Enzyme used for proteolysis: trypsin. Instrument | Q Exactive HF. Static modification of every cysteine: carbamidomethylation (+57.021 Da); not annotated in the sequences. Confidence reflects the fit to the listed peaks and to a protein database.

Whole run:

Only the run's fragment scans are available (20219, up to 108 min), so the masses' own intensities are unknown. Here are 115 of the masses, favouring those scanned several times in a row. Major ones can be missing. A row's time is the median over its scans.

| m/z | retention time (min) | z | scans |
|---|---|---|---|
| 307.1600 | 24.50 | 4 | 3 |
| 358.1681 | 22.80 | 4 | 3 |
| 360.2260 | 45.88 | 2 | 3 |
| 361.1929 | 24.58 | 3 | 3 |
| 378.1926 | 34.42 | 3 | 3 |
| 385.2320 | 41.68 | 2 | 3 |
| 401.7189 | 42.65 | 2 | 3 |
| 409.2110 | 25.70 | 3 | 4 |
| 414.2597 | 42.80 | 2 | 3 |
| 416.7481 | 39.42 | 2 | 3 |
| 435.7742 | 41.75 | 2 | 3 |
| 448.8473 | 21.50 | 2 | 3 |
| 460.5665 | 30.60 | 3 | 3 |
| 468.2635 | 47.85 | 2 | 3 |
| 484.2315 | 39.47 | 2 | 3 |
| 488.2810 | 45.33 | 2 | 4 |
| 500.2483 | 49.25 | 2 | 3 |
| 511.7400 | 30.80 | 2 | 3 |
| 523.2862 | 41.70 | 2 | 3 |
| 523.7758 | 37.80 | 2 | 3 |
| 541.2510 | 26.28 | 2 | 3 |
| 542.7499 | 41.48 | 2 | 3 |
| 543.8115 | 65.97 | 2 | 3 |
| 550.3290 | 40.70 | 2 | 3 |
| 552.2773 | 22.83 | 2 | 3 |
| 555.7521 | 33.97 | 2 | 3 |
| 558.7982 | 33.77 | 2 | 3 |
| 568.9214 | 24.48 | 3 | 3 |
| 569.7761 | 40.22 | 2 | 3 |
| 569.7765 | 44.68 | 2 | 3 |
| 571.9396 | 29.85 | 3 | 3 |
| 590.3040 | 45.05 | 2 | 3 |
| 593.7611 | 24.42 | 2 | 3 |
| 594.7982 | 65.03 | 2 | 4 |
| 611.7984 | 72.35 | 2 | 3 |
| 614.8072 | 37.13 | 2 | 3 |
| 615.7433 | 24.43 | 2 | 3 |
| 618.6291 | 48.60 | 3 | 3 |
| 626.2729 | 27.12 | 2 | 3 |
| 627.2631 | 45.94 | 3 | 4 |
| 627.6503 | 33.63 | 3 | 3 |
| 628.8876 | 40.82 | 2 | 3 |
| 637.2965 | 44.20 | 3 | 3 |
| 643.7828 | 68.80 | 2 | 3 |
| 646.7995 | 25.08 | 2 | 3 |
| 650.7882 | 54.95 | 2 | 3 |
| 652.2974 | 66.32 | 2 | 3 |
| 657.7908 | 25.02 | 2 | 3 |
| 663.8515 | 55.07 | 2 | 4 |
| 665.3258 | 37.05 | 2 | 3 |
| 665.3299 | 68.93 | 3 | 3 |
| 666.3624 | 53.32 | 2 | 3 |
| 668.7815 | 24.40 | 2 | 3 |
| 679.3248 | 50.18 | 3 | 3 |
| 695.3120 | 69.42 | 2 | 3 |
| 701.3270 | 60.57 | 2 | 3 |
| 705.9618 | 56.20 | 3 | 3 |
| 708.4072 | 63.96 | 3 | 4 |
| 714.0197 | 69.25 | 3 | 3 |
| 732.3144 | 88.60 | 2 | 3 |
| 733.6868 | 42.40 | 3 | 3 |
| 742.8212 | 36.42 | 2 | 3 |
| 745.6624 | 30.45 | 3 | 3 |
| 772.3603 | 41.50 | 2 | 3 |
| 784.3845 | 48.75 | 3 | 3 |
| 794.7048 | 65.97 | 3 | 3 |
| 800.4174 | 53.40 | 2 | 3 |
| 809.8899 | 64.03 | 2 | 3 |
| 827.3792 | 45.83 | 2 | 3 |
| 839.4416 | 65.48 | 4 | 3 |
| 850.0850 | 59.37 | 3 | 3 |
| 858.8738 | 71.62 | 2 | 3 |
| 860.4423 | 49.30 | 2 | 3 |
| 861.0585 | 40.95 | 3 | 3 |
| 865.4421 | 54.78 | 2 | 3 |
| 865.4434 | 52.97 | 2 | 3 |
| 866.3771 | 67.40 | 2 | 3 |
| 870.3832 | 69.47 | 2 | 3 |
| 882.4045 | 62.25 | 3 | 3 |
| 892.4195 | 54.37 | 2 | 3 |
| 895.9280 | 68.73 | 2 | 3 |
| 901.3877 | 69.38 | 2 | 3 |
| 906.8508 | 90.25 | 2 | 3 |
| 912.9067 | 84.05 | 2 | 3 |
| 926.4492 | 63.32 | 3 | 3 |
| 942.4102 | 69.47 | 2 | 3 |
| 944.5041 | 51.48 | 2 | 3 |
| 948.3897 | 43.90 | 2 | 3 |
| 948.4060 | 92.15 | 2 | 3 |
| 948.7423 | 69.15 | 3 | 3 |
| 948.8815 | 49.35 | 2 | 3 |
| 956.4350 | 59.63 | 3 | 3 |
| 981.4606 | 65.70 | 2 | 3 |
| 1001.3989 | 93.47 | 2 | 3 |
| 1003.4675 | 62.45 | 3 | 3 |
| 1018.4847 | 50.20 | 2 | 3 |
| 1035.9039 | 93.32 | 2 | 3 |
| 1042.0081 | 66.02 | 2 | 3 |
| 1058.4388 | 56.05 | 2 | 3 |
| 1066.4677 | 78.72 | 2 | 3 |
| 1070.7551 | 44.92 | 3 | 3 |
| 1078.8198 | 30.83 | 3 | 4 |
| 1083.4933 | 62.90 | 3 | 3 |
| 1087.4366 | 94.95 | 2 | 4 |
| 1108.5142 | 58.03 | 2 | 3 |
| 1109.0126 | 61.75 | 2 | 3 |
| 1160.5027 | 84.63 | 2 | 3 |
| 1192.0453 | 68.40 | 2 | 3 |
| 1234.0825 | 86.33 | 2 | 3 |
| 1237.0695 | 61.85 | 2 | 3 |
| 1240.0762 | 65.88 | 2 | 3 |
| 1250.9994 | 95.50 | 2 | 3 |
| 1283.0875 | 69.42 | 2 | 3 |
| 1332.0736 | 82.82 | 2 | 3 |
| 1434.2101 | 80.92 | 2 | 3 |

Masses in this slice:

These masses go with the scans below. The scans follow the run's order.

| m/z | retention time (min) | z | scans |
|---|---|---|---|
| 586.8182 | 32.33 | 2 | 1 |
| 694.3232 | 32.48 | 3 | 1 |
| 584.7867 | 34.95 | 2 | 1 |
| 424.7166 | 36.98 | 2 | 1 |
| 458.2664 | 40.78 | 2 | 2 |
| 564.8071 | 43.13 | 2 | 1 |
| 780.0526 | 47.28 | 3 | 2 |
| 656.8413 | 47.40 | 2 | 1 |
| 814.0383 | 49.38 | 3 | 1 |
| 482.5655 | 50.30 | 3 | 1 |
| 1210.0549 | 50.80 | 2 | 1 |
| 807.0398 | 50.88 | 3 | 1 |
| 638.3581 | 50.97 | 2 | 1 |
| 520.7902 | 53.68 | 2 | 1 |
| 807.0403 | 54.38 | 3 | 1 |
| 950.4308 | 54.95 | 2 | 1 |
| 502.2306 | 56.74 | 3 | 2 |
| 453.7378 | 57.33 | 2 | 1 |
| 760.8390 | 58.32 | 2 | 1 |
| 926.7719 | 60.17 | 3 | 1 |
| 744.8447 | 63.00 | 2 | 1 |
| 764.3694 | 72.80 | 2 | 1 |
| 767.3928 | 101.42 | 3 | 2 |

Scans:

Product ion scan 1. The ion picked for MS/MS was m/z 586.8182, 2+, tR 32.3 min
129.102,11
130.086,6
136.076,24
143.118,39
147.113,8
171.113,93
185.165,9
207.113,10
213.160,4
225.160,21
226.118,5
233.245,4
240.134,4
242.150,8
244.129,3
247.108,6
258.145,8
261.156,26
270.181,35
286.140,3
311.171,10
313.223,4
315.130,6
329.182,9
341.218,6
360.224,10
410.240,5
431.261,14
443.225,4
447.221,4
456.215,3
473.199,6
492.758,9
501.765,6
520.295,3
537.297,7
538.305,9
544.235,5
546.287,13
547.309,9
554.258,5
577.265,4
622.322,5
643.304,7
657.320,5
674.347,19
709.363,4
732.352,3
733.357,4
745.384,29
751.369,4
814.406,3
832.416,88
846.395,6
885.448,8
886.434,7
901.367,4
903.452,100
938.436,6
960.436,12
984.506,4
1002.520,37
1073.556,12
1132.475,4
Top candidate: VAVASAQDAVNK (firm)
Annotated peaks:
129.102,11 y1-H2O
130.086,6 y1-NH3
136.076,24 none
143.118,39 a2
147.113,8 y1
171.113,93 b2
185.165,9 none
207.113,10 none
213.160,4 none
225.160,21 none
226.118,5 none
233.245,4 none
240.134,4 internal VAS-H2O
242.150,8 internal AVA
244.129,3 y2-NH3
247.108,6 none
258.145,8 internal VAS
261.156,26 y2
270.181,35 b3
286.140,3 internal DAV
311.171,10 none
313.223,4 a4
315.130,6 internal AQD
329.182,9 internal AVAS
341.218,6 b4
360.224,10 y3
410.240,5 b5-H2O
431.261,14 y4
443.225,4 y9-H2O 2+
447.221,4 none
456.215,3 none
473.199,6 none
492.758,9 y10-H2O 2+
501.765,6 y10 2+
520.295,3 none
537.297,7 none
538.305,9 none
544.235,5 none
546.287,13 y5
547.309,9 none
554.258,5 none
577.265,4 none
622.322,5 none
643.304,7 none
657.320,5 y6-NH3
674.347,19 y6
709.363,4 none
732.352,3 none
733.357,4 none
745.384,29 y7
751.369,4 none
814.406,3 y8-H2O
832.416,88 y8
846.395,6 none
885.448,8 y9-H2O
886.434,7 y9-NH3
901.367,4 none
903.452,100 y9
938.436,6 none
960.436,12 none
984.506,4 y10-H2O
1002.520,37 y10
1073.556,12 y11
1132.475,4 none

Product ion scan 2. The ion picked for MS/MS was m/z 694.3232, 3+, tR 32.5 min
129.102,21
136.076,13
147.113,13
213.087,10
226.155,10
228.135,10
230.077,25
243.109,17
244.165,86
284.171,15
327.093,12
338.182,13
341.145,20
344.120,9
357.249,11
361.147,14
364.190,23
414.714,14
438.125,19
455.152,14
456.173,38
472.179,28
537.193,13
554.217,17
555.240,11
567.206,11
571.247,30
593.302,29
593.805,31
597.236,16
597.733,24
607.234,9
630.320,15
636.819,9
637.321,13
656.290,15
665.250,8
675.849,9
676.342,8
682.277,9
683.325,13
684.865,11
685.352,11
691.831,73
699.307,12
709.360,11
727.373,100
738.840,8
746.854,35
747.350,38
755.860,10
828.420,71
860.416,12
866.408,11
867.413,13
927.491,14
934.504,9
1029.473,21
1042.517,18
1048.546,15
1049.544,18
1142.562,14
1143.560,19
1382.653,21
Top candidate: DNNQVQPDQDVTPTSGTHK (firm)
Annotated peaks:
129.102,21 y1-H2O
136.076,13 none
147.113,13 y1
213.087,10 internal PD
226.155,10 none
228.135,10 internal QV
230.077,25 b2
243.109,17 internal NQ
244.165,86 none
284.171,15 y2
327.093,12 b3-NH3
338.182,13 none
341.145,20 internal QPD
344.120,9 b3
357.249,11 none
361.147,14 none
364.190,23 y7 2+
414.714,14 y8 2+
438.125,19 none
455.152,14 b4-NH3
456.173,38 internal PDQD
472.179,28 b4
537.193,13 none
554.217,17 b5-NH3
555.240,11 internal PDQDV
567.206,11 none
571.247,30 b5
593.302,29 none
593.805,31 none
597.236,16 none
597.733,24 none
607.234,9 none
630.320,15 y6
636.819,9 none
637.321,13 none
656.290,15 internal PDQDVT
665.250,8 none
675.849,9 none
676.342,8 none
682.277,9 b6-NH3
683.325,13 none
684.865,11 none
685.352,11 none
691.831,73 y13 2+
699.307,12 b6
709.360,11 y7-H2O
727.373,100 y7
738.840,8 none
746.854,35 y14-H2O 2+
747.350,38 y14-NH3 2+
755.860,10 y14 2+
828.420,71 y8
860.416,12 y16-H2O 2+
866.408,11 none
867.413,13 none
927.491,14 y9
934.504,9 none
1029.473,21 none
1042.517,18 y10
1048.546,15 none
1049.544,18 none
1142.562,14 none
1143.560,19 none
1382.653,21 y13

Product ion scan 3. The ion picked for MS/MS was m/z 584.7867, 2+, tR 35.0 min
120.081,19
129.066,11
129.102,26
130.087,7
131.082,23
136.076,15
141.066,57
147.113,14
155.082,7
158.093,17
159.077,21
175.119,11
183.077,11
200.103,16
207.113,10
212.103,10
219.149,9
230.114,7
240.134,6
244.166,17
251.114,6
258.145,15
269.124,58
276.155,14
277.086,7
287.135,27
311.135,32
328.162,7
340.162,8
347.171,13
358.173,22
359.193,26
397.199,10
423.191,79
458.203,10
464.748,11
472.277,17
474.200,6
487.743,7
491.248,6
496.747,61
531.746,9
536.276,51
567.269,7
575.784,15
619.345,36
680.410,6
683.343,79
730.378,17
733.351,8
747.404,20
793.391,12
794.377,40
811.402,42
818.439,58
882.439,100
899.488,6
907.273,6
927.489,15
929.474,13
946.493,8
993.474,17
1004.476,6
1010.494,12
Top candidate: GTQAQFIM[Oxidation]EK (firm)
Annotated peaks:
120.081,19 F immonium
129.066,11 none
129.102,26 y1-H2O
130.087,7 y1-NH3
131.082,23 a2
136.076,15 none
141.066,57 b2-H2O
147.113,14 y1
155.082,7 none
158.093,17 none
159.077,21 b2
175.119,11 none
183.077,11 none
200.103,16 internal QA
207.113,10 none
212.103,10 internal TQ-H2O
219.149,9 none
230.114,7 internal TQ
240.134,6 none
244.166,17 none
251.114,6 none
258.145,15 y2-H2O
269.124,58 b3-H2O
276.155,14 y2
277.086,7 internal M[Oxidation]E
287.135,27 b3
311.135,32 none
328.162,7 internal QAQ
340.162,8 b4-H2O
347.171,13 internal AQF
358.173,22 b4
359.193,26 y3-CH4SO
397.199,10 y6-H2O 2+
423.191,79 y3
458.203,10 none
464.748,11 none
472.277,17 y4-CH4SO
474.200,6 none
487.743,7 none
491.248,6 none
496.747,61 y8-H2O 2+
531.746,9 none
536.276,51 y4
567.269,7 none
575.784,15 precursor-H2O 2+
619.345,36 y5-CH4SO
680.410,6 none
683.343,79 y5
730.378,17 none
733.351,8 none
747.404,20 y6-CH4SO
793.391,12 y6-H2O
794.377,40 y6-NH3
811.402,42 y6
818.439,58 y7-CH4SO
882.439,100 y7
899.488,6 none
907.273,6 none
927.489,15 none
929.474,13 none
946.493,8 none
993.474,17 y8-NH3
1004.476,6 none
1010.494,12 y8

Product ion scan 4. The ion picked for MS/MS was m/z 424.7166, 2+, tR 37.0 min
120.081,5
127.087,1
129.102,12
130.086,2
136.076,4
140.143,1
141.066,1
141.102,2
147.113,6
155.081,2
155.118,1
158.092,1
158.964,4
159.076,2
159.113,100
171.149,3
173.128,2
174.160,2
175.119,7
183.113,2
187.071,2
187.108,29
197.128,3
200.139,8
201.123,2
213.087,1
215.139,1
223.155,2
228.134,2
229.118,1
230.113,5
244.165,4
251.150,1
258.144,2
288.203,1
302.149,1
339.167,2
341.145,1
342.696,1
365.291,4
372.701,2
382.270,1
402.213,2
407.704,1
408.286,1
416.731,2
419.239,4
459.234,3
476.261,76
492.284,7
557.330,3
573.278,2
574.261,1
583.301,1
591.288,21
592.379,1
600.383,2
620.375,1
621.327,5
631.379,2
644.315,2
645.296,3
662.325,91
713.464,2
Top candidate: SVADGPFR (firm)
Annotated peaks:
120.081,5 F immonium
127.087,1 internal GP-CO
129.102,12 none
130.086,2 none
136.076,4 none
140.143,1 none
141.066,1 none
141.102,2 none
147.113,6 none
155.081,2 internal GP
155.118,1 none
158.092,1 y1-NH3
158.964,4 none
159.076,2 internal AD-CO
159.113,100 a2
171.149,3 none
173.128,2 none
174.160,2 none
175.119,7 y1
183.113,2 none
187.071,2 internal AD
187.108,29 b2
197.128,3 none
200.139,8 none
201.123,2 none
213.087,1 none
215.139,1 none
223.155,2 none
228.134,2 none
229.118,1 none
230.113,5 none
244.165,4 none
251.150,1 none
258.144,2 b3
288.203,1 none
302.149,1 internal GPF
339.167,2 none
341.145,1 internal ADGP
342.696,1 none
365.291,4 none
372.701,2 none
382.270,1 none
402.213,2 y3-NH3
407.704,1 none
408.286,1 none
416.731,2 none
419.239,4 y3
459.234,3 y4-NH3
476.261,76 y4
492.284,7 none
557.330,3 none
573.278,2 y5-H2O
574.261,1 y5-NH3
583.301,1 none
591.288,21 y5
592.379,1 none
600.383,2 none
620.375,1 none
621.327,5 none
631.379,2 none
644.315,2 y6-H2O
645.296,3 y6-NH3
662.325,91 y6
713.464,2 none

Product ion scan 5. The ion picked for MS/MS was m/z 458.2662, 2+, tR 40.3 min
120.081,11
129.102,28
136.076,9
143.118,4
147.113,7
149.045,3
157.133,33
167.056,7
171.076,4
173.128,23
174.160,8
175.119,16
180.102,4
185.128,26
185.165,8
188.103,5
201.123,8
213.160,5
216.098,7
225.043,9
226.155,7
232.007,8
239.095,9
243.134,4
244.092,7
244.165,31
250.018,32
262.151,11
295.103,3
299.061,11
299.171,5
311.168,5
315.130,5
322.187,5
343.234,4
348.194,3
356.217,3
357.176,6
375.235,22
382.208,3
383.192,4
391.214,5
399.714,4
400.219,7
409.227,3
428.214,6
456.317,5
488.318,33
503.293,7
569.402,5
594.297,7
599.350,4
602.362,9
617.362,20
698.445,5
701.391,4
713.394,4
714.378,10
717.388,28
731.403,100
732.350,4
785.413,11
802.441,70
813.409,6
Top candidate: IANELLSR (firm)
Annotated peaks:
120.081,11 none
129.102,28 none
136.076,9 none
143.118,4 none
147.113,7 none
149.045,3 none
157.133,33 a2
167.056,7 none
171.076,4 none
173.128,23 internal LS-CO
174.160,8 none
175.119,16 y1
180.102,4 none
185.128,26 b2
185.165,8 none
188.103,5 none
201.123,8 internal LS
213.160,5 none
216.098,7 internal NE-CO
225.043,9 none
226.155,7 none
232.007,8 none
239.095,9 none
243.134,4 internal EL
244.092,7 internal NE
244.165,31 none
250.018,32 none
262.151,11 y2
295.103,3 none
299.061,11 none
299.171,5 b3
311.168,5 none
315.130,5 internal ANE
322.187,5 none
343.234,4 none
348.194,3 none
356.217,3 internal ELL
357.176,6 internal NEL
375.235,22 y3
382.208,3 none
383.192,4 none
391.214,5 none
399.714,4 none
400.219,7 a4
409.227,3 none
428.214,6 b4
456.317,5 none
488.318,33 y4
503.293,7 none
569.402,5 none
594.297,7 none
599.350,4 y5-H2O
602.362,9 none
617.362,20 y5
698.445,5 none
701.391,4 none
713.394,4 y6-H2O
714.378,10 y6-NH3
717.388,28 none
731.403,100 y6
732.350,4 none
785.413,11 y7-NH3
802.441,70 y7
813.409,6 none

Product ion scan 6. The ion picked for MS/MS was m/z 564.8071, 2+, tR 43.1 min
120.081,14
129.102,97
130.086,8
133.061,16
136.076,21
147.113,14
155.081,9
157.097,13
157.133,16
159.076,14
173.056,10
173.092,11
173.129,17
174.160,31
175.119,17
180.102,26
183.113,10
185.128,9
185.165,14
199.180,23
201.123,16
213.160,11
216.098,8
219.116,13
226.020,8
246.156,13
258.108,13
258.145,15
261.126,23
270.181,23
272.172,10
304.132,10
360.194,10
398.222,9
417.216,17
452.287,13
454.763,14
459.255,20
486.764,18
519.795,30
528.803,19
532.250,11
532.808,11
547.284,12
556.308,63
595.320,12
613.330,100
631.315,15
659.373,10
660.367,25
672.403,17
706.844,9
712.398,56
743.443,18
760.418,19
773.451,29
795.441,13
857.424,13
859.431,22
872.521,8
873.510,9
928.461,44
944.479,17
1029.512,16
Top candidate: GVLM[Oxidation]VGPPGTGK (firm)
Annotated peaks:
120.081,14 none
129.102,97 a2
130.086,8 y1-NH3
133.061,16 none
136.076,21 none
147.113,14 y1
155.081,9 none
157.097,13 b2
157.133,16 none
159.076,14 none
173.056,10 none
173.092,11 none
173.129,17 none
174.160,31 none
175.119,17 none
180.102,26 none
183.113,10 none
185.128,9 none
185.165,14 none
199.180,23 none
201.123,16 none
213.160,11 none
216.098,8 internal GTG
219.116,13 none
226.020,8 none
246.156,13 none
258.108,13 none
258.145,15 none
261.126,23 none
270.181,23 b3
272.172,10 none
304.132,10 internal M[Oxidation]VG
360.194,10 internal VLM[Oxidation]
398.222,9 none
417.216,17 b4
452.287,13 b5-CH4SO
454.763,14 y10-CH4SO 2+
459.255,20 y5
486.764,18 y10 2+
519.795,30 none
528.803,19 none
532.250,11 none
532.808,11 precursor-CH4SO 2+
547.284,12 none
556.308,63 y6
595.320,12 y7-H2O
613.330,100 y7
631.315,15 none
659.373,10 none
660.367,25 none
672.403,17 none
706.844,9 none
712.398,56 y8
743.443,18 none
760.418,19 none
773.451,29 none
795.441,13 y9-CH4SO
857.424,13 none
859.431,22 y9
872.521,8 none
873.510,9 none
928.461,44 none
944.479,17 none
1029.512,16 none

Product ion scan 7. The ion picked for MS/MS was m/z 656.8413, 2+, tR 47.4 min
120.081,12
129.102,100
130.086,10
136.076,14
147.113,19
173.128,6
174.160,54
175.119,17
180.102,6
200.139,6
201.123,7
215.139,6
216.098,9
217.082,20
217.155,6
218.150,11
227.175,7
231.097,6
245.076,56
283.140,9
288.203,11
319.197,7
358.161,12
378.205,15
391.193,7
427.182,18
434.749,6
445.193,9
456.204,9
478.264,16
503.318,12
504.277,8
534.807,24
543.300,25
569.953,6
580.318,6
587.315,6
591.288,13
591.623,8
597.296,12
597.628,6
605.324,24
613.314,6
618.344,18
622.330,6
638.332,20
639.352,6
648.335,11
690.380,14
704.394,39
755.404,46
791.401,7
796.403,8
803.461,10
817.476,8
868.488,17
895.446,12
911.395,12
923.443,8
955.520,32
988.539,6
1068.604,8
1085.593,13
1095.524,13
Top candidate: DELSIHDLATAK (firm)
Annotated peaks:
120.081,12 none
129.102,100 y1-H2O
130.086,10 y1-NH3
136.076,14 none
147.113,19 y1
173.128,6 none
174.160,54 none
175.119,17 none
180.102,6 none
200.139,6 y2-H2O
201.123,7 y2-NH3
215.139,6 none
216.098,9 none
217.082,20 a2
217.155,6 none
218.150,11 y2
227.175,7 none
231.097,6 none
245.076,56 b2
283.140,9 none
288.203,11 none
319.197,7 y3
358.161,12 b3
378.205,15 y7 2+
391.193,7 none
427.182,18 b4-H2O
434.749,6 y8 2+
445.193,9 b4
456.204,9 none
478.264,16 y9 2+
503.318,12 y5
504.277,8 none
534.807,24 y10 2+
543.300,25 none
569.953,6 none
580.318,6 none
587.315,6 none
591.288,13 none
591.623,8 none
597.296,12 none
597.628,6 none
605.324,24 none
613.314,6 none
618.344,18 y6
622.330,6 none
638.332,20 none
639.352,6 none
648.335,11 none
690.380,14 none
704.394,39 none
755.404,46 y7
791.401,7 none
796.403,8 none
803.461,10 none
817.476,8 none
868.488,17 y8
895.446,12 a8
911.395,12 none
923.443,8 b8
955.520,32 y9
988.539,6 none
1068.604,8 y10
1085.593,13 none
1095.524,13 b10

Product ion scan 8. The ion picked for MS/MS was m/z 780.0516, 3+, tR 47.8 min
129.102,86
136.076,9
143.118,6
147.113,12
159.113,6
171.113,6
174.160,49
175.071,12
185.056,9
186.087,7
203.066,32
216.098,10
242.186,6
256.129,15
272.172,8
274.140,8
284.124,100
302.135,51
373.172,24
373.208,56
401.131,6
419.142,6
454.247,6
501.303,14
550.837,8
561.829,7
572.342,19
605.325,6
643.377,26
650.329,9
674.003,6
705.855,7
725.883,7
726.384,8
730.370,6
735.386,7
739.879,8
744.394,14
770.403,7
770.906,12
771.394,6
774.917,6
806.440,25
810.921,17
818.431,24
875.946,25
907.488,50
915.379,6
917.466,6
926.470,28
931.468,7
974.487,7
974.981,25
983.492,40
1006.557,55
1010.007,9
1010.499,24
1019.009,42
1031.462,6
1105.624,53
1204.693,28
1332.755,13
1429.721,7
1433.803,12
Top candidate: DSVANTDSDTQVVVTYAAKPEK (firm)
Annotated peaks:
129.102,86 y1-H2O
136.076,9 Y immonium
143.118,6 internal VA-CO
147.113,12 y1
159.113,6 none
171.113,6 internal VA
174.160,49 none
175.071,12 a2
185.056,9 b2-H2O
186.087,7 internal AN
203.066,32 b2
216.098,10 internal NT
242.186,6 none
256.129,15 none
272.172,8 none
274.140,8 a3
284.124,100 b3-H2O
302.135,51 b3
373.172,24 b4
373.208,56 y3
401.131,6 none
419.142,6 internal TDSD
454.247,6 y8 2+
501.303,14 y4
550.837,8 none
561.829,7 none
572.342,19 y5
605.325,6 none
643.377,26 y6
650.329,9 none
674.003,6 none
705.855,7 none
725.883,7 none
726.384,8 none
730.370,6 none
735.386,7 none
739.879,8 none
744.394,14 none
770.403,7 none
770.906,12 none
771.394,6 none
774.917,6 y14 2+
806.440,25 y7
810.921,17 none
818.431,24 y15 2+
875.946,25 y16 2+
907.488,50 y8
915.379,6 none
917.466,6 y17-H2O 2+
926.470,28 y17 2+
931.468,7 none
974.487,7 none
974.981,25 y18-NH3 2+
983.492,40 none
1006.557,55 y9
1010.007,9 y19-H2O 2+
1010.499,24 y19-NH3 2+
1019.009,42 y19 2+
1031.462,6 none
1105.624,53 y10
1204.693,28 y11
1332.755,13 y12
1429.721,7 none
1433.803,12 y13

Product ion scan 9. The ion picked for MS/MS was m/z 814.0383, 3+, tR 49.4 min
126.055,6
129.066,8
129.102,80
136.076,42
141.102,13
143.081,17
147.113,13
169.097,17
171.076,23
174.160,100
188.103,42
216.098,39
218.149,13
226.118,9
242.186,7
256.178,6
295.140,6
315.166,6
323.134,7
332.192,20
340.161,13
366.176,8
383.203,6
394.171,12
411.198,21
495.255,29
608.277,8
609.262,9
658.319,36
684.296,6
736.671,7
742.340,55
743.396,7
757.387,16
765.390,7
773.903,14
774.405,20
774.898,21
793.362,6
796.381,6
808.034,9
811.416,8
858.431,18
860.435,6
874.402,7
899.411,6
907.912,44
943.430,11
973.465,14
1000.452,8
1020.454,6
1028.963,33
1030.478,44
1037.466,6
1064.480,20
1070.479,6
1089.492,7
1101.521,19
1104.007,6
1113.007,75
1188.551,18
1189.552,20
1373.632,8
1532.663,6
Top candidate: not identified

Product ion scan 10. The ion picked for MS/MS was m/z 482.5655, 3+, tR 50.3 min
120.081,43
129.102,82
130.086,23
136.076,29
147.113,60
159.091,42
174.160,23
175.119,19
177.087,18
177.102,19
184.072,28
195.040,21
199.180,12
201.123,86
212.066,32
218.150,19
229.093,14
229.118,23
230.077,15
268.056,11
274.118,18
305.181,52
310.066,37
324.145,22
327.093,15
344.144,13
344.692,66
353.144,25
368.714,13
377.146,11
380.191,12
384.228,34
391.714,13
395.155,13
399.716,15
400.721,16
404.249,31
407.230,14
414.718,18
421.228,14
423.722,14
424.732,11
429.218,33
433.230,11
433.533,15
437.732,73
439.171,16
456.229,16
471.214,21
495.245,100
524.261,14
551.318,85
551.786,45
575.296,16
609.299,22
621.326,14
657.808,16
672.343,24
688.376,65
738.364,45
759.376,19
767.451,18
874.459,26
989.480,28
Top candidate: NNDLDWHFVSAK (firm)
Annotated peaks:
120.081,43 F immonium
129.102,82 y1-H2O
130.086,23 y1-NH3
136.076,29 none
147.113,60 y1
159.091,42 W immonium
174.160,23 none
175.119,19 none
177.087,18 none
177.102,19 none
184.072,28 none
195.040,21 none
199.180,12 none
201.123,86 y2-NH3
212.066,32 b2-NH3
218.150,19 y2
229.093,14 b2
229.118,23 internal DL
230.077,15 internal ND
268.056,11 none
274.118,18 none
305.181,52 y3
310.066,37 none
324.145,22 internal WH
327.093,15 b3-NH3
344.144,13 internal DLD
344.692,66 y6 2+
353.144,25 none
368.714,13 none
377.146,11 none
380.191,12 none
384.228,34 none
391.714,13 none
395.155,13 none
399.716,15 none
400.721,16 none
404.249,31 y4
407.230,14 none
414.718,18 none
421.228,14 none
423.722,14 none
424.732,11 none
429.218,33 y7-NH3 2+
433.230,11 none
433.533,15 none
437.732,73 y7 2+
439.171,16 internal DWH
456.229,16 none
471.214,21 internal WHF
495.245,100 y8 2+
524.261,14 none
551.318,85 y5
551.786,45 y9 2+
575.296,16 none
609.299,22 y10 2+
621.326,14 none
657.808,16 y11-NH3 2+
672.343,24 none
688.376,65 y6
738.364,45 none
759.376,19 none
767.451,18 none
874.459,26 y7
989.480,28 y8

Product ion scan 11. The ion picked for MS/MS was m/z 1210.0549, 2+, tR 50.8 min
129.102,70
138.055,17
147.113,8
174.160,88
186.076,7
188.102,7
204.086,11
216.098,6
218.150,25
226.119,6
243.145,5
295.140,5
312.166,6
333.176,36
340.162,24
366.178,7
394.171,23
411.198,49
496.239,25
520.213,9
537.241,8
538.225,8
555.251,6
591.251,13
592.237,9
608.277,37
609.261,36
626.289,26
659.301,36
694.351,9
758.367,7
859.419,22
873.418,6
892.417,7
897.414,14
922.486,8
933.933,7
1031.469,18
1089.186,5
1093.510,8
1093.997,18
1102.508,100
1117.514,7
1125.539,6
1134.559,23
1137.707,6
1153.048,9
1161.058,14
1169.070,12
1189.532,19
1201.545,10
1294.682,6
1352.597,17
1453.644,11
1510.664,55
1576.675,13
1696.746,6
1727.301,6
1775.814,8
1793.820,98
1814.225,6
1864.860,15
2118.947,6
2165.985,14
Top candidate: NTPAGNAPSVGTYSAGDTVYYN[Deamidated]AK (firm)
Annotated peaks:
129.102,70 y1-H2O
138.055,17 none
147.113,8 y1
174.160,88 none
186.076,7 none
188.102,7 a2
204.086,11 none
216.098,6 b2
218.150,25 y2
226.119,6 internal PAG
243.145,5 none
295.140,5 b3-H2O
312.166,6 none
333.176,36 y3
340.162,24 internal PAGN
366.178,7 b4-H2O
394.171,23 none
411.198,49 internal PAGNA
496.239,25 y4
520.213,9 none
537.241,8 b6-H2O
538.225,8 b6-NH3
555.251,6 b6
591.251,13 none
592.237,9 none
608.277,37 b7-H2O
609.261,36 b7-NH3
626.289,26 b7
659.301,36 y5
694.351,9 none
758.367,7 y6
859.419,22 y7
873.418,6 none
892.417,7 b10-NH3
897.414,14 y17 2+
922.486,8 none
933.933,7 none
1031.469,18 y9
1089.186,5 none
1093.510,8 y22-H2O 2+
1093.997,18 y22-NH3 2+
1102.508,100 y10
1117.514,7 none
1125.539,6 none
1134.559,23 none
1137.707,6 none
1153.048,9 none
1161.058,14 none
1169.070,12 none
1189.532,19 y11
1201.545,10 precursor-NH3 2+
1294.682,6 none
1352.597,17 y12
1453.644,11 y13
1510.664,55 y14
1576.675,13 none
1696.746,6 none
1727.301,6 none
1775.814,8 y17-H2O
1793.820,98 y17
1814.225,6 none
1864.860,15 y18
2118.947,6 none
2165.985,14 none

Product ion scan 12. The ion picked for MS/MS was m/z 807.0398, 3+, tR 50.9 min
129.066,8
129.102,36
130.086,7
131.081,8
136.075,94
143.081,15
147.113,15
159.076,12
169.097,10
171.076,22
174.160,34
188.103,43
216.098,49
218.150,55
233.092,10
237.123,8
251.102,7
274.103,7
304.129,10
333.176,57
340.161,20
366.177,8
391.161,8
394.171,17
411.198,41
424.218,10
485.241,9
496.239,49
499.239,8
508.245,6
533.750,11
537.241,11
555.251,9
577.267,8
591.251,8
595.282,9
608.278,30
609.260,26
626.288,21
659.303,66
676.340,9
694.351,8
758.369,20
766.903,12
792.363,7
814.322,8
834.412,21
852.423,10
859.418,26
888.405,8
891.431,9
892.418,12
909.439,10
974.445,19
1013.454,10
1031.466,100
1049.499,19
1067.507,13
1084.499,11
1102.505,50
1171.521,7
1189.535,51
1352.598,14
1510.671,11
The same neutral mass as scan 11, at another charge and at about the same time. Recurring here: scan 11's y5, y6, y7, y9, y10, y11, y12 and y14.
Top candidate: NTPAGNAPSVGTYSAGDTVYYN[Deamidated]AK (firm)
Annotated peaks:
129.066,8 internal AG
129.102,36 y1-H2O
130.086,7 y1-NH3
131.081,8 internal GT-CO
136.075,94 Y immonium
143.081,15 none
147.113,15 y1
159.076,12 internal GT
169.097,10 internal PA
171.076,22 none
174.160,34 none
188.103,43 a2
216.098,49 b2
218.150,55 y2
233.092,10 internal YS-H2O
237.123,8 none
251.102,7 internal YS
274.103,7 internal GDT
304.129,10 none
333.176,57 y3
340.161,20 internal PAGN
366.177,8 b4-H2O
391.161,8 none
394.171,17 none
411.198,41 internal PAGNA
424.218,10 none
485.241,9 none
496.239,49 y4
499.239,8 none
508.245,6 none
533.750,11 none
537.241,11 b6-H2O
555.251,9 b6
577.267,8 none
591.251,8 none
595.282,9 none
608.278,30 b7-H2O
609.260,26 b7-NH3
626.288,21 b7
659.303,66 y5
676.340,9 none
694.351,8 none
758.369,20 y6
766.903,12 none
792.363,7 b9-H2O
814.322,8 none
834.412,21 none
852.423,10 none
859.418,26 y7
888.405,8 y17-H2O 2+
891.431,9 b10-H2O
892.418,12 b10-NH3
909.439,10 b10
974.445,19 y8
1013.454,10 y9-H2O
1031.466,100 y9
1049.499,19 b12-H2O
1067.507,13 b12
1084.499,11 y10-H2O
1102.505,50 y10
1171.521,7 y11-H2O
1189.535,51 y11
1352.598,14 y12
1510.671,11 y14

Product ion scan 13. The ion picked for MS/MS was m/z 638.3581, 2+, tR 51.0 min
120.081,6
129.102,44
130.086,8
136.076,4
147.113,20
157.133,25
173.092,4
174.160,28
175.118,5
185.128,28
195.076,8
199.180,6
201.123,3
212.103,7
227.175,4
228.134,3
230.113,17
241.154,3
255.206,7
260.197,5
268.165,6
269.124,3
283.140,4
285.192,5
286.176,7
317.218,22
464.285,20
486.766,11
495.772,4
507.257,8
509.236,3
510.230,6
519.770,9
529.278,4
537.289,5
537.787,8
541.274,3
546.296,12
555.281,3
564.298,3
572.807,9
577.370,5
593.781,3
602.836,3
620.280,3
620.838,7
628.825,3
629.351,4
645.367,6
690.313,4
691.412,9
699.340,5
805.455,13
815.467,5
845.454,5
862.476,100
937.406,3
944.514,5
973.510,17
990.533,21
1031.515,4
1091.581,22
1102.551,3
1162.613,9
Top candidate: LATQGNNLFGIK (firm)
Annotated peaks:
120.081,6 F immonium
129.102,44 y1-H2O
130.086,8 y1-NH3
136.076,4 none
147.113,20 y1
157.133,25 a2
173.092,4 internal AT
174.160,28 none
175.118,5 none
185.128,28 b2
195.076,8 none
199.180,6 none
201.123,3 none
212.103,7 internal TQ-H2O
227.175,4 none
228.134,3 internal NL
230.113,17 internal TQ
241.154,3 none
255.206,7 none
260.197,5 y2
268.165,6 b3-H2O
269.124,3 none
283.140,4 none
285.192,5 none
286.176,7 b3
317.218,22 y3
464.285,20 y4
486.766,11 none
495.772,4 y9 2+
507.257,8 none
509.236,3 none
510.230,6 none
519.770,9 none
529.278,4 none
537.289,5 y10-H2O 2+
537.787,8 y10-NH3 2+
541.274,3 none
546.296,12 y10 2+
555.281,3 none
564.298,3 none
572.807,9 y11-H2O 2+
577.370,5 y5
593.781,3 none
602.836,3 none
620.280,3 none
620.838,7 none
628.825,3 none
629.351,4 precursor-H2O 2+
645.367,6 none
690.313,4 none
691.412,9 y6
699.340,5 b7
805.455,13 y7
815.467,5 none
845.454,5 y8-NH3
862.476,100 y8
937.406,3 none
944.514,5 none
973.510,17 y9-NH3
990.533,21 y9
1031.515,4 none
1091.581,22 y10
1102.551,3 none
1162.613,9 y11

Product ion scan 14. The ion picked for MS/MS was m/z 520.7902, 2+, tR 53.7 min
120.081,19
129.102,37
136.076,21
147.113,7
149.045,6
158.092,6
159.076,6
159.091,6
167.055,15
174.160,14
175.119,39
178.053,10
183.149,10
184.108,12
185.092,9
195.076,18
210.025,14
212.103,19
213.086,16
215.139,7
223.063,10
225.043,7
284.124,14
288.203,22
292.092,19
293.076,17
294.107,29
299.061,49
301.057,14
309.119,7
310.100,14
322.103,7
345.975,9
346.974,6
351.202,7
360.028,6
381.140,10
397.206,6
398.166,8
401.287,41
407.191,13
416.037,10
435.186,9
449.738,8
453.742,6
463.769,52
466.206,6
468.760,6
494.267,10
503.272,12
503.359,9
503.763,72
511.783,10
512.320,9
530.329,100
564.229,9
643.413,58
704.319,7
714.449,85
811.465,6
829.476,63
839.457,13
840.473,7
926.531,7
Top candidate: NPDALELIR (firm)
Annotated peaks:
120.081,19 none
129.102,37 none
136.076,21 none
147.113,7 none
149.045,6 none
158.092,6 y1-NH3
159.076,6 none
159.091,6 none
167.055,15 none
174.160,14 none
175.119,39 y1
178.053,10 none
183.149,10 none
184.108,12 a2
185.092,9 internal PD-CO
195.076,18 b2-NH3
210.025,14 none
212.103,19 b2
213.086,16 internal PD
215.139,7 none
223.063,10 none
225.043,7 none
284.124,14 internal PDA
288.203,22 y2
292.092,19 none
293.076,17 none
294.107,29 none
299.061,49 none
301.057,14 none
309.119,7 b3-H2O
310.100,14 b3-NH3
322.103,7 none
345.975,9 none
346.974,6 none
351.202,7 none
360.028,6 none
381.140,10 b4-NH3
397.206,6 internal PDAL
398.166,8 b4
401.287,41 y3
407.191,13 none
416.037,10 none
435.186,9 none
449.738,8 none
453.742,6 none
463.769,52 y8 2+
466.206,6 none
468.760,6 none
494.267,10 none
503.272,12 none
503.359,9 none
503.763,72 none
511.783,10 precursor-H2O 2+
512.320,9 y4-H2O
530.329,100 y4
564.229,9 none
643.413,58 y5
704.319,7 none
714.449,85 y6
811.465,6 y7-H2O
829.476,63 y7
839.457,13 none
840.473,7 none
926.531,7 y8

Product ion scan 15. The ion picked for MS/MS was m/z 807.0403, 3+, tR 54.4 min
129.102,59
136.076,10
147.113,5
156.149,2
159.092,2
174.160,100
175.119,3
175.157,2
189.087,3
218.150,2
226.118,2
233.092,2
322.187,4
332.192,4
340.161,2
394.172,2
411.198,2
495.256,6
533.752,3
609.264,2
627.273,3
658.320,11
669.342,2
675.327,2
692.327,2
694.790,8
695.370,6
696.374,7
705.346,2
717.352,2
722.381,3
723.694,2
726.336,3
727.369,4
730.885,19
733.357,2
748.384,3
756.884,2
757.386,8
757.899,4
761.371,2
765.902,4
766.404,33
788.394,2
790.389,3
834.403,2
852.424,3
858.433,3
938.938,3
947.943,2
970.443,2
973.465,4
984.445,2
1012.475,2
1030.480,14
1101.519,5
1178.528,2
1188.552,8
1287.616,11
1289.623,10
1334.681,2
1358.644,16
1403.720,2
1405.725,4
Top candidate: NTPAGN[Deamidated]APSVGTYSAGDTVYYNAK (tentative) / N[Deamidated]TPAGNAPSVGTYSAGDTVYYNAK (tentative)
Too few site-determining ions to place the modification firmly.
Annotated peaks (first sequence):
129.102,59 y1-H2O
136.076,10 Y immonium
147.113,5 y1
156.149,2 none
159.092,2 none
174.160,100 none
175.119,3 none
175.157,2 none
189.087,3 none
218.150,2 y2
226.118,2 none
233.092,2 none
322.187,4 none
332.192,4 y3
340.161,2 none
394.172,2 none
411.198,2 none
495.256,6 y4
533.752,3 none
609.264,2 b7-H2O
627.273,3 b7
658.320,11 y5
669.342,2 none
675.327,2 none
692.327,2 none
694.790,8 none
695.370,6 none
696.374,7 none
705.346,2 none
717.352,2 none
722.381,3 none
723.694,2 none
726.336,3 none
727.369,4 none
730.885,19 none
733.357,2 none
748.384,3 none
756.884,2 none
757.386,8 y6
757.899,4 none
761.371,2 none
765.902,4 none
766.404,33 none
788.394,2 none
790.389,3 none
834.403,2 none
852.424,3 none
858.433,3 y7
938.938,3 none
947.943,2 none
970.443,2 none
973.465,4 y8
984.445,2 none
1012.475,2 y9-H2O
1030.480,14 y9
1101.519,5 y10
1178.528,2 none
1188.552,8 y11
1287.616,11 none
1289.623,10 none
1334.681,2 none
1358.644,16 none
1403.720,2 none
1405.725,4 none

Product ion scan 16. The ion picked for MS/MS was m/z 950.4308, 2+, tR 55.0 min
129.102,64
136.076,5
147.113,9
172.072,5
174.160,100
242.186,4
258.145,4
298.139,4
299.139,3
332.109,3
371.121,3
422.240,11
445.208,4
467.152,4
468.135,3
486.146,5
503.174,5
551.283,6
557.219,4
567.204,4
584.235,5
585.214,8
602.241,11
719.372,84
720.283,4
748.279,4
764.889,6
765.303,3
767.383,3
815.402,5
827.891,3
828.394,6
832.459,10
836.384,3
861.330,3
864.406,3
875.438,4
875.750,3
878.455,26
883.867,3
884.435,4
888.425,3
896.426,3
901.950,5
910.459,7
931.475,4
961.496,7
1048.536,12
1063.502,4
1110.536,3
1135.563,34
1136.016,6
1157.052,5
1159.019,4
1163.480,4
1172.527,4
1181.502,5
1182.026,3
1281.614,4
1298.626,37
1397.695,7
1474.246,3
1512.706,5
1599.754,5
Top candidate: GNESDVYSSEIPAEFQK (firm)
Annotated peaks:
129.102,64 y1-H2O
136.076,5 Y immonium
147.113,9 y1
172.072,5 b2
174.160,100 none
242.186,4 none
258.145,4 y2-NH3
298.139,4 internal PAE
299.139,3 none
332.109,3 internal ESD
371.121,3 b4-NH3
422.240,11 y3
445.208,4 internal PAEF
467.152,4 none
468.135,3 none
486.146,5 b5-NH3
503.174,5 b5
551.283,6 y4
557.219,4 none
567.204,4 none
584.235,5 b6-H2O
585.214,8 b6-NH3
602.241,11 b6
719.372,84 y6
720.283,4 none
748.279,4 b7-NH3
764.889,6 none
765.303,3 b7
767.383,3 none
815.402,5 none
827.891,3 none
828.394,6 none
832.459,10 y7
836.384,3 none
861.330,3 none
864.406,3 none
875.438,4 none
875.750,3 none
878.455,26 none
883.867,3 none
884.435,4 none
888.425,3 none
896.426,3 none
901.950,5 none
910.459,7 none
931.475,4 none
961.496,7 y8
1048.536,12 y9
1063.502,4 none
1110.536,3 none
1135.563,34 y10
1136.016,6 none
1157.052,5 none
1159.019,4 none
1163.480,4 b11-H2O
1172.527,4 none
1181.502,5 b11
1182.026,3 none
1281.614,4 none
1298.626,37 y11
1397.695,7 y12
1474.246,3 none
1512.706,5 none
1599.754,5 y14

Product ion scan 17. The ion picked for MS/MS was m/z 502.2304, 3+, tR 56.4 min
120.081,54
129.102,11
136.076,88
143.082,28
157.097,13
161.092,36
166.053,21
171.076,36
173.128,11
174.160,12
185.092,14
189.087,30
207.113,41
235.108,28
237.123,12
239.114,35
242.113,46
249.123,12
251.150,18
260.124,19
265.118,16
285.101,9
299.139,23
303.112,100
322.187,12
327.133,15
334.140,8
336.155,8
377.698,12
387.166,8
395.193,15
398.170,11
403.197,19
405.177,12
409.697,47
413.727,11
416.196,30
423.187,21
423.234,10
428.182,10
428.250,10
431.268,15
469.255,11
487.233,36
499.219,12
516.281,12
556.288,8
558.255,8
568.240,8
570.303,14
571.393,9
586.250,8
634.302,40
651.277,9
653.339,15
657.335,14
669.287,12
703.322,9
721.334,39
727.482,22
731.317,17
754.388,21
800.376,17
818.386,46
Top candidate: STAYYTPSFAIHM[Oxidation] (firm)
Annotated peaks:
120.081,54 F immonium
129.102,11 none
136.076,88 Y immonium
143.082,28 none
157.097,13 internal PS-CO
161.092,36 a2
166.053,21 y1
171.076,36 b2-H2O
173.128,11 none
174.160,12 none
185.092,14 internal PS
189.087,30 b2
207.113,41 internal AY-CO
235.108,28 internal AY
237.123,12 internal YT-CO
239.114,35 y2-CH4SO
242.113,46 b3-H2O
249.123,12 none
251.150,18 internal IH
260.124,19 b3
265.118,16 internal YT
285.101,9 y2-H2O
299.139,23 internal YY-CO
303.112,100 y2
322.187,12 internal AIH
327.133,15 internal YY
334.140,8 none
336.155,8 internal TAY
377.698,12 y7-CH4SO 2+
387.166,8 none
395.193,15 a4
398.170,11 internal AYY
403.197,19 internal PSFA
405.177,12 b4-H2O
409.697,47 y7 2+
413.727,11 none
416.196,30 y3
423.187,21 b4
423.234,10 y4-CH4SO
428.182,10 internal YYT
428.250,10 none
431.268,15 none
469.255,11 internal FAIH
487.233,36 y4
499.219,12 internal TAYY
516.281,12 internal PSFAI
556.288,8 none
558.255,8 a5
568.240,8 b5-H2O
570.303,14 y5-CH4SO
571.393,9 none
586.250,8 b5
634.302,40 y5
651.277,9 none
653.339,15 internal PSFAIH
657.335,14 y6-CH4SO
669.287,12 b6-H2O
703.322,9 y6-H2O
721.334,39 y6
727.482,22 none
731.317,17 none
754.388,21 y7-CH4SO
800.376,17 y7-H2O
818.386,46 y7

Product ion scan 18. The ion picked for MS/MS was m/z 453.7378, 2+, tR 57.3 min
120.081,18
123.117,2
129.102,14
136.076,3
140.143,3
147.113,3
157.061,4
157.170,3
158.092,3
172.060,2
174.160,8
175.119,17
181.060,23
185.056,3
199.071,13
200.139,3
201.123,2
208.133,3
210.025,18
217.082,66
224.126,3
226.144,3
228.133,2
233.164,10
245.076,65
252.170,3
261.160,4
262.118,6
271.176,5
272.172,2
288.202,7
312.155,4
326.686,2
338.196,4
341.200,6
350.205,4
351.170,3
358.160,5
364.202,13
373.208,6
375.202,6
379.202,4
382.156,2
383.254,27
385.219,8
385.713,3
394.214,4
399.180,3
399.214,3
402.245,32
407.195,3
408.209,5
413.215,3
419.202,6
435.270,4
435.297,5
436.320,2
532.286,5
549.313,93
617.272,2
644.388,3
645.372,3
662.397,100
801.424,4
Top candidate: DELFNLR (good)
Annotated peaks:
120.081,18 F immonium
123.117,2 none
129.102,14 none
136.076,3 none
140.143,3 none
147.113,3 none
157.061,4 none
157.170,3 none
158.092,3 y1-NH3
172.060,2 none
174.160,8 none
175.119,17 y1
181.060,23 none
185.056,3 none
199.071,13 none
200.139,3 internal NL-CO
201.123,2 none
208.133,3 none
210.025,18 none
217.082,66 a2
224.126,3 none
226.144,3 none
228.133,2 internal NL
233.164,10 internal LF-CO
245.076,65 b2
252.170,3 none
261.160,4 internal LF
262.118,6 internal FN
271.176,5 y2-NH3
272.172,2 none
288.202,7 y2
312.155,4 none
326.686,2 none
338.196,4 none
341.200,6 none
350.205,4 none
351.170,3 none
358.160,5 b3
364.202,13 none
373.208,6 none
375.202,6 internal LFN
379.202,4 none
382.156,2 none
383.254,27 none
385.219,8 y3-NH3
385.713,3 none
394.214,4 none
399.180,3 none
399.214,3 none
402.245,32 y3
407.195,3 none
408.209,5 none
413.215,3 none
419.202,6 none
435.270,4 none
435.297,5 none
436.320,2 none
532.286,5 y4-NH3
549.313,93 y4
617.272,2 none
644.388,3 none
645.372,3 y5-NH3
662.397,100 y5
801.424,4 none

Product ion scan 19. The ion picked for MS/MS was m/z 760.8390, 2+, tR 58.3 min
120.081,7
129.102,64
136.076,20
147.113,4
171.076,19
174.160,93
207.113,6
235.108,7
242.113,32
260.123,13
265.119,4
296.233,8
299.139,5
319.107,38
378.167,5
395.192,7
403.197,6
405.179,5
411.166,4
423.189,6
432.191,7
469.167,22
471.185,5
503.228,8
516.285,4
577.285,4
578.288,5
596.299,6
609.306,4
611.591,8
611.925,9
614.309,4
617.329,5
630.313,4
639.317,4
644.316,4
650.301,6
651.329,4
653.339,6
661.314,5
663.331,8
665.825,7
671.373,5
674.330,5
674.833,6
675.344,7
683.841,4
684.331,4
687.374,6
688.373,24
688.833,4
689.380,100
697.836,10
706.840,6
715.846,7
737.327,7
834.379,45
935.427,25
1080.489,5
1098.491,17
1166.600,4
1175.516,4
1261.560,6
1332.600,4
Compared with scan 17, the neutral mass is about 15.99 Da heavier. The peaks in common include scan 17's b3 and b4. Shifted by that mass: that scan's y2 to 319.107, y3 to 432.191, y4 to 503.228, y5 to 650.301, y6 to 737.327.
Top candidate: STAYYTPSFAIHM[Dioxidation] (tentative)
Annotated peaks:
120.081,7 F immonium
129.102,64 none
136.076,20 Y immonium
147.113,4 none
171.076,19 b2-H2O
174.160,93 none
207.113,6 none
235.108,7 none
242.113,32 b3-H2O
260.123,13 b3
265.119,4 none
296.233,8 none
299.139,5 none
319.107,38 y2
378.167,5 none
395.192,7 a4
403.197,6 internal PSFA
405.179,5 b4-H2O
411.166,4 none
423.189,6 b4
432.191,7 y3
469.167,22 none
471.185,5 none
503.228,8 y4
516.285,4 internal PSFAI
577.285,4 none
578.288,5 none
596.299,6 none
609.306,4 none
611.591,8 none
611.925,9 none
614.309,4 none
617.329,5 none
630.313,4 none
639.317,4 none
644.316,4 none
650.301,6 y5
651.329,4 none
653.339,6 internal PSFAIH
661.314,5 b12-H2O 2+
663.331,8 none
665.825,7 none
671.373,5 none
674.330,5 none
674.833,6 none
675.344,7 none
683.841,4 none
684.331,4 none
687.374,6 none
688.373,24 none
688.833,4 none
689.380,100 none
697.836,10 none
706.840,6 none
715.846,7 none
737.327,7 y6
834.379,45 y7
935.427,25 y8
1080.489,5 y9-H2O
1098.491,17 y9
1166.600,4 none
1175.516,4 none
1261.560,6 y10
1332.600,4 y11

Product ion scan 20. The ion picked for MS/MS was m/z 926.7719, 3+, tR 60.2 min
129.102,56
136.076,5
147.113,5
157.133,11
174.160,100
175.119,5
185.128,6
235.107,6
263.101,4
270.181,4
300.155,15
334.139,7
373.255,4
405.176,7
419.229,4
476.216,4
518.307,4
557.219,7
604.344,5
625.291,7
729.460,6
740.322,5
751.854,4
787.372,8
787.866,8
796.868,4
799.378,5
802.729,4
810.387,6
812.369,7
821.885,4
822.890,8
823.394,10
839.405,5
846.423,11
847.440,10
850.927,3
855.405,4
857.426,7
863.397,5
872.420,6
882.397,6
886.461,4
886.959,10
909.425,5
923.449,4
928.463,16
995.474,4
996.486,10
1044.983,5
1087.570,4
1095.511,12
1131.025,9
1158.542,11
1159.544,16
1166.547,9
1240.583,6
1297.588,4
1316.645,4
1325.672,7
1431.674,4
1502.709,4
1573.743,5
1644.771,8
Top candidate: AIDFAATDETVAAADNDQDDKLDVVR (firm)
Annotated peaks:
129.102,56 none
136.076,5 none
147.113,5 none
157.133,11 a2
174.160,100 none
175.119,5 y1
185.128,6 b2
235.107,6 none
263.101,4 none
270.181,4 none
300.155,15 b3
334.139,7 internal DFA
373.255,4 y3
405.176,7 internal DFAA
419.229,4 none
476.216,4 none
518.307,4 none
557.219,7 none
604.344,5 none
625.291,7 none
729.460,6 y6
740.322,5 none
751.854,4 y13 2+
787.372,8 y14 2+
787.866,8 none
796.868,4 none
799.378,5 none
802.729,4 none
810.387,6 none
812.369,7 none
821.885,4 none
822.890,8 y15 2+
823.394,10 y15 2+ isotope
839.405,5 none
846.423,11 none
847.440,10 none
850.927,3 none
855.405,4 none
857.426,7 none
863.397,5 none
872.420,6 y16 2+
882.397,6 none
886.461,4 none
886.959,10 none
909.425,5 none
923.449,4 none
928.463,16 none
995.474,4 none
996.486,10 none
1044.983,5 y19 2+
1087.570,4 y9
1095.511,12 y20 2+
1131.025,9 y21 2+
1158.542,11 none
1159.544,16 none
1166.547,9 y22 2+
1240.583,6 none
1297.588,4 y24 2+
1316.645,4 y11
1325.672,7 none
1431.674,4 y12
1502.709,4 y13
1573.743,5 y14
1644.771,8 y15

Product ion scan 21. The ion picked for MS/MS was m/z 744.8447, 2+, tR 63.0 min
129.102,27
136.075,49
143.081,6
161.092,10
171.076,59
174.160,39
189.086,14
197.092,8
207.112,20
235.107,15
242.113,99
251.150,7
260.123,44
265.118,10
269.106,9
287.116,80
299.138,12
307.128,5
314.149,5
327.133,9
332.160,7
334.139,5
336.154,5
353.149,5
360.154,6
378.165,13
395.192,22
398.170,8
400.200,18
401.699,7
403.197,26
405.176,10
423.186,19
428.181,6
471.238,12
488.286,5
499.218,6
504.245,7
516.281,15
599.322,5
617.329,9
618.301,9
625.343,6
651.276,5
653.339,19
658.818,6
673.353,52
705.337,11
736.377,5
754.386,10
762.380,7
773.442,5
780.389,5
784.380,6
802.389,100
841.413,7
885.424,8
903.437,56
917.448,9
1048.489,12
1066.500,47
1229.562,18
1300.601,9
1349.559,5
Relative to scan 17, this peptide measures about 15.99 Da lighter. Shared peaks include that scan's b2, b3 and b4. Shifted by that mass: scan 17's y2 to 287.116, y3 to 400.200, y4 to 471.238, y5 to 618.301, y6 to 705.337.
Top candidate: STAYYTPSFAIHM (firm)
Annotated peaks:
129.102,27 none
136.075,49 Y immonium
143.081,6 none
161.092,10 a2
171.076,59 b2-H2O
174.160,39 none
189.086,14 b2
197.092,8 none
207.112,20 internal AY-CO
235.107,15 internal AY
242.113,99 b3-H2O
251.150,7 internal IH
260.123,44 b3
265.118,10 internal YT
269.106,9 y2-H2O
287.116,80 y2
299.138,12 internal YY-CO
307.128,5 none
314.149,5 internal PSF-H2O
327.133,9 internal YY
332.160,7 internal PSF
334.139,5 none
336.154,5 internal TAY
353.149,5 none
360.154,6 none
378.165,13 none
395.192,22 a4
398.170,8 internal AYY
400.200,18 y3
401.699,7 y7 2+
403.197,26 internal PSFA
405.176,10 b4-H2O
423.186,19 b4
428.181,6 internal YYT
471.238,12 y4
488.286,5 none
499.218,6 internal TAYY
504.245,7 none
516.281,15 internal PSFAI
599.322,5 none
617.329,9 none
618.301,9 y5
625.343,6 none
651.276,5 none
653.339,19 internal PSFAIH
658.818,6 none
673.353,52 none
705.337,11 y6
736.377,5 none
754.386,10 none
762.380,7 none
773.442,5 none
780.389,5 none
784.380,6 y7-H2O
802.389,100 y7
841.413,7 none
885.424,8 y8-H2O
903.437,56 y8
917.448,9 none
1048.489,12 y9-H2O
1066.500,47 y9
1229.562,18 y10
1300.601,9 y11
1349.559,5 none

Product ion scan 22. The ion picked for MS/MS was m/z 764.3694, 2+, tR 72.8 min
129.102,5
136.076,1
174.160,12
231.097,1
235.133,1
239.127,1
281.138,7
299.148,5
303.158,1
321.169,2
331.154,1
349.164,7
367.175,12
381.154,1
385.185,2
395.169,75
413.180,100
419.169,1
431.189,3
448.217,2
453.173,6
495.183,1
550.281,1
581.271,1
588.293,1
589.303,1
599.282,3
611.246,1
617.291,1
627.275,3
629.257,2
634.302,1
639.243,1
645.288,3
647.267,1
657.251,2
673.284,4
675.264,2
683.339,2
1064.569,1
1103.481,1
Top candidate: no peptide assigned

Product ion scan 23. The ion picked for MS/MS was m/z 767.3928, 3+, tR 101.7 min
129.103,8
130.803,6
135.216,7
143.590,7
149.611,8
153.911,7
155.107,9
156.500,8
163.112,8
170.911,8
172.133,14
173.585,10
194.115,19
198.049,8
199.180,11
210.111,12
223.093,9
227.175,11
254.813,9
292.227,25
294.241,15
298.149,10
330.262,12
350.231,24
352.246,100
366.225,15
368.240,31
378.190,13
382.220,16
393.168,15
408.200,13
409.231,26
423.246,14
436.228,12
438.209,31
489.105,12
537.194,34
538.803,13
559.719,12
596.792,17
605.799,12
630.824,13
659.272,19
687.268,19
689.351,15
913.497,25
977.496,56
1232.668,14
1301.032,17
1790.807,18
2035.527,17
Top candidate: unknown

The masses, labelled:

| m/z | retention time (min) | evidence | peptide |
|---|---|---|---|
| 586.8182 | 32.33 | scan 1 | VAVASAQDAVNK |
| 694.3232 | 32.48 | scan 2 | DNNQVQPDQDVTPTSGTHK |
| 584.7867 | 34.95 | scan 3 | GTQAQFIM[Oxidation]EK |
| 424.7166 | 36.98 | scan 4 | SVADGPFR |
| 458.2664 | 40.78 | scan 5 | IANELLSR |
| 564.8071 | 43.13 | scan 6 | GVLM[Oxidation]VGPPGTGK |
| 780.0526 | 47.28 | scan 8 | DSVANTDSDTQVVVTYAAKPEK |
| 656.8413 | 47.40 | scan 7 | DELSIHDLATAK |
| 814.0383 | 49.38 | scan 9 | no label |
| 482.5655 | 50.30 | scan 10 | NNDLDWHFVSAK |
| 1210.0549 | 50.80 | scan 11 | NTPAGNAPSVGTYSAGDTVYYN[Deamidated]AK |
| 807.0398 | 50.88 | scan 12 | NTPAGNAPSVGTYSAGDTVYYN[Deamidated]AK |
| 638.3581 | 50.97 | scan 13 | LATQGNNLFGIK |
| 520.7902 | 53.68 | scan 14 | NPDALELIR |
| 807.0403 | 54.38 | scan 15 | NTPAGN[Deamidated]APSVGTYSAGDTVYYNAK (site uncertain) |
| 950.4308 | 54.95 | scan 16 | GNESDVYSSEIPAEFQK |
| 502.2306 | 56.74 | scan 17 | STAYYTPSFAIHM[Oxidation] |
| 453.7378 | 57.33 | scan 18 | DELFNLR |
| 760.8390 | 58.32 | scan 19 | STAYYTPSFAIHM[Dioxidation] (uncertain) |
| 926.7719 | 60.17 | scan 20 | AIDFAATDETVAAADNDQDDKLDVVR |
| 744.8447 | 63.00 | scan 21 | STAYYTPSFAIHM |
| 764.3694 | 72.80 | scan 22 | no label |
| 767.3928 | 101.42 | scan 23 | no label |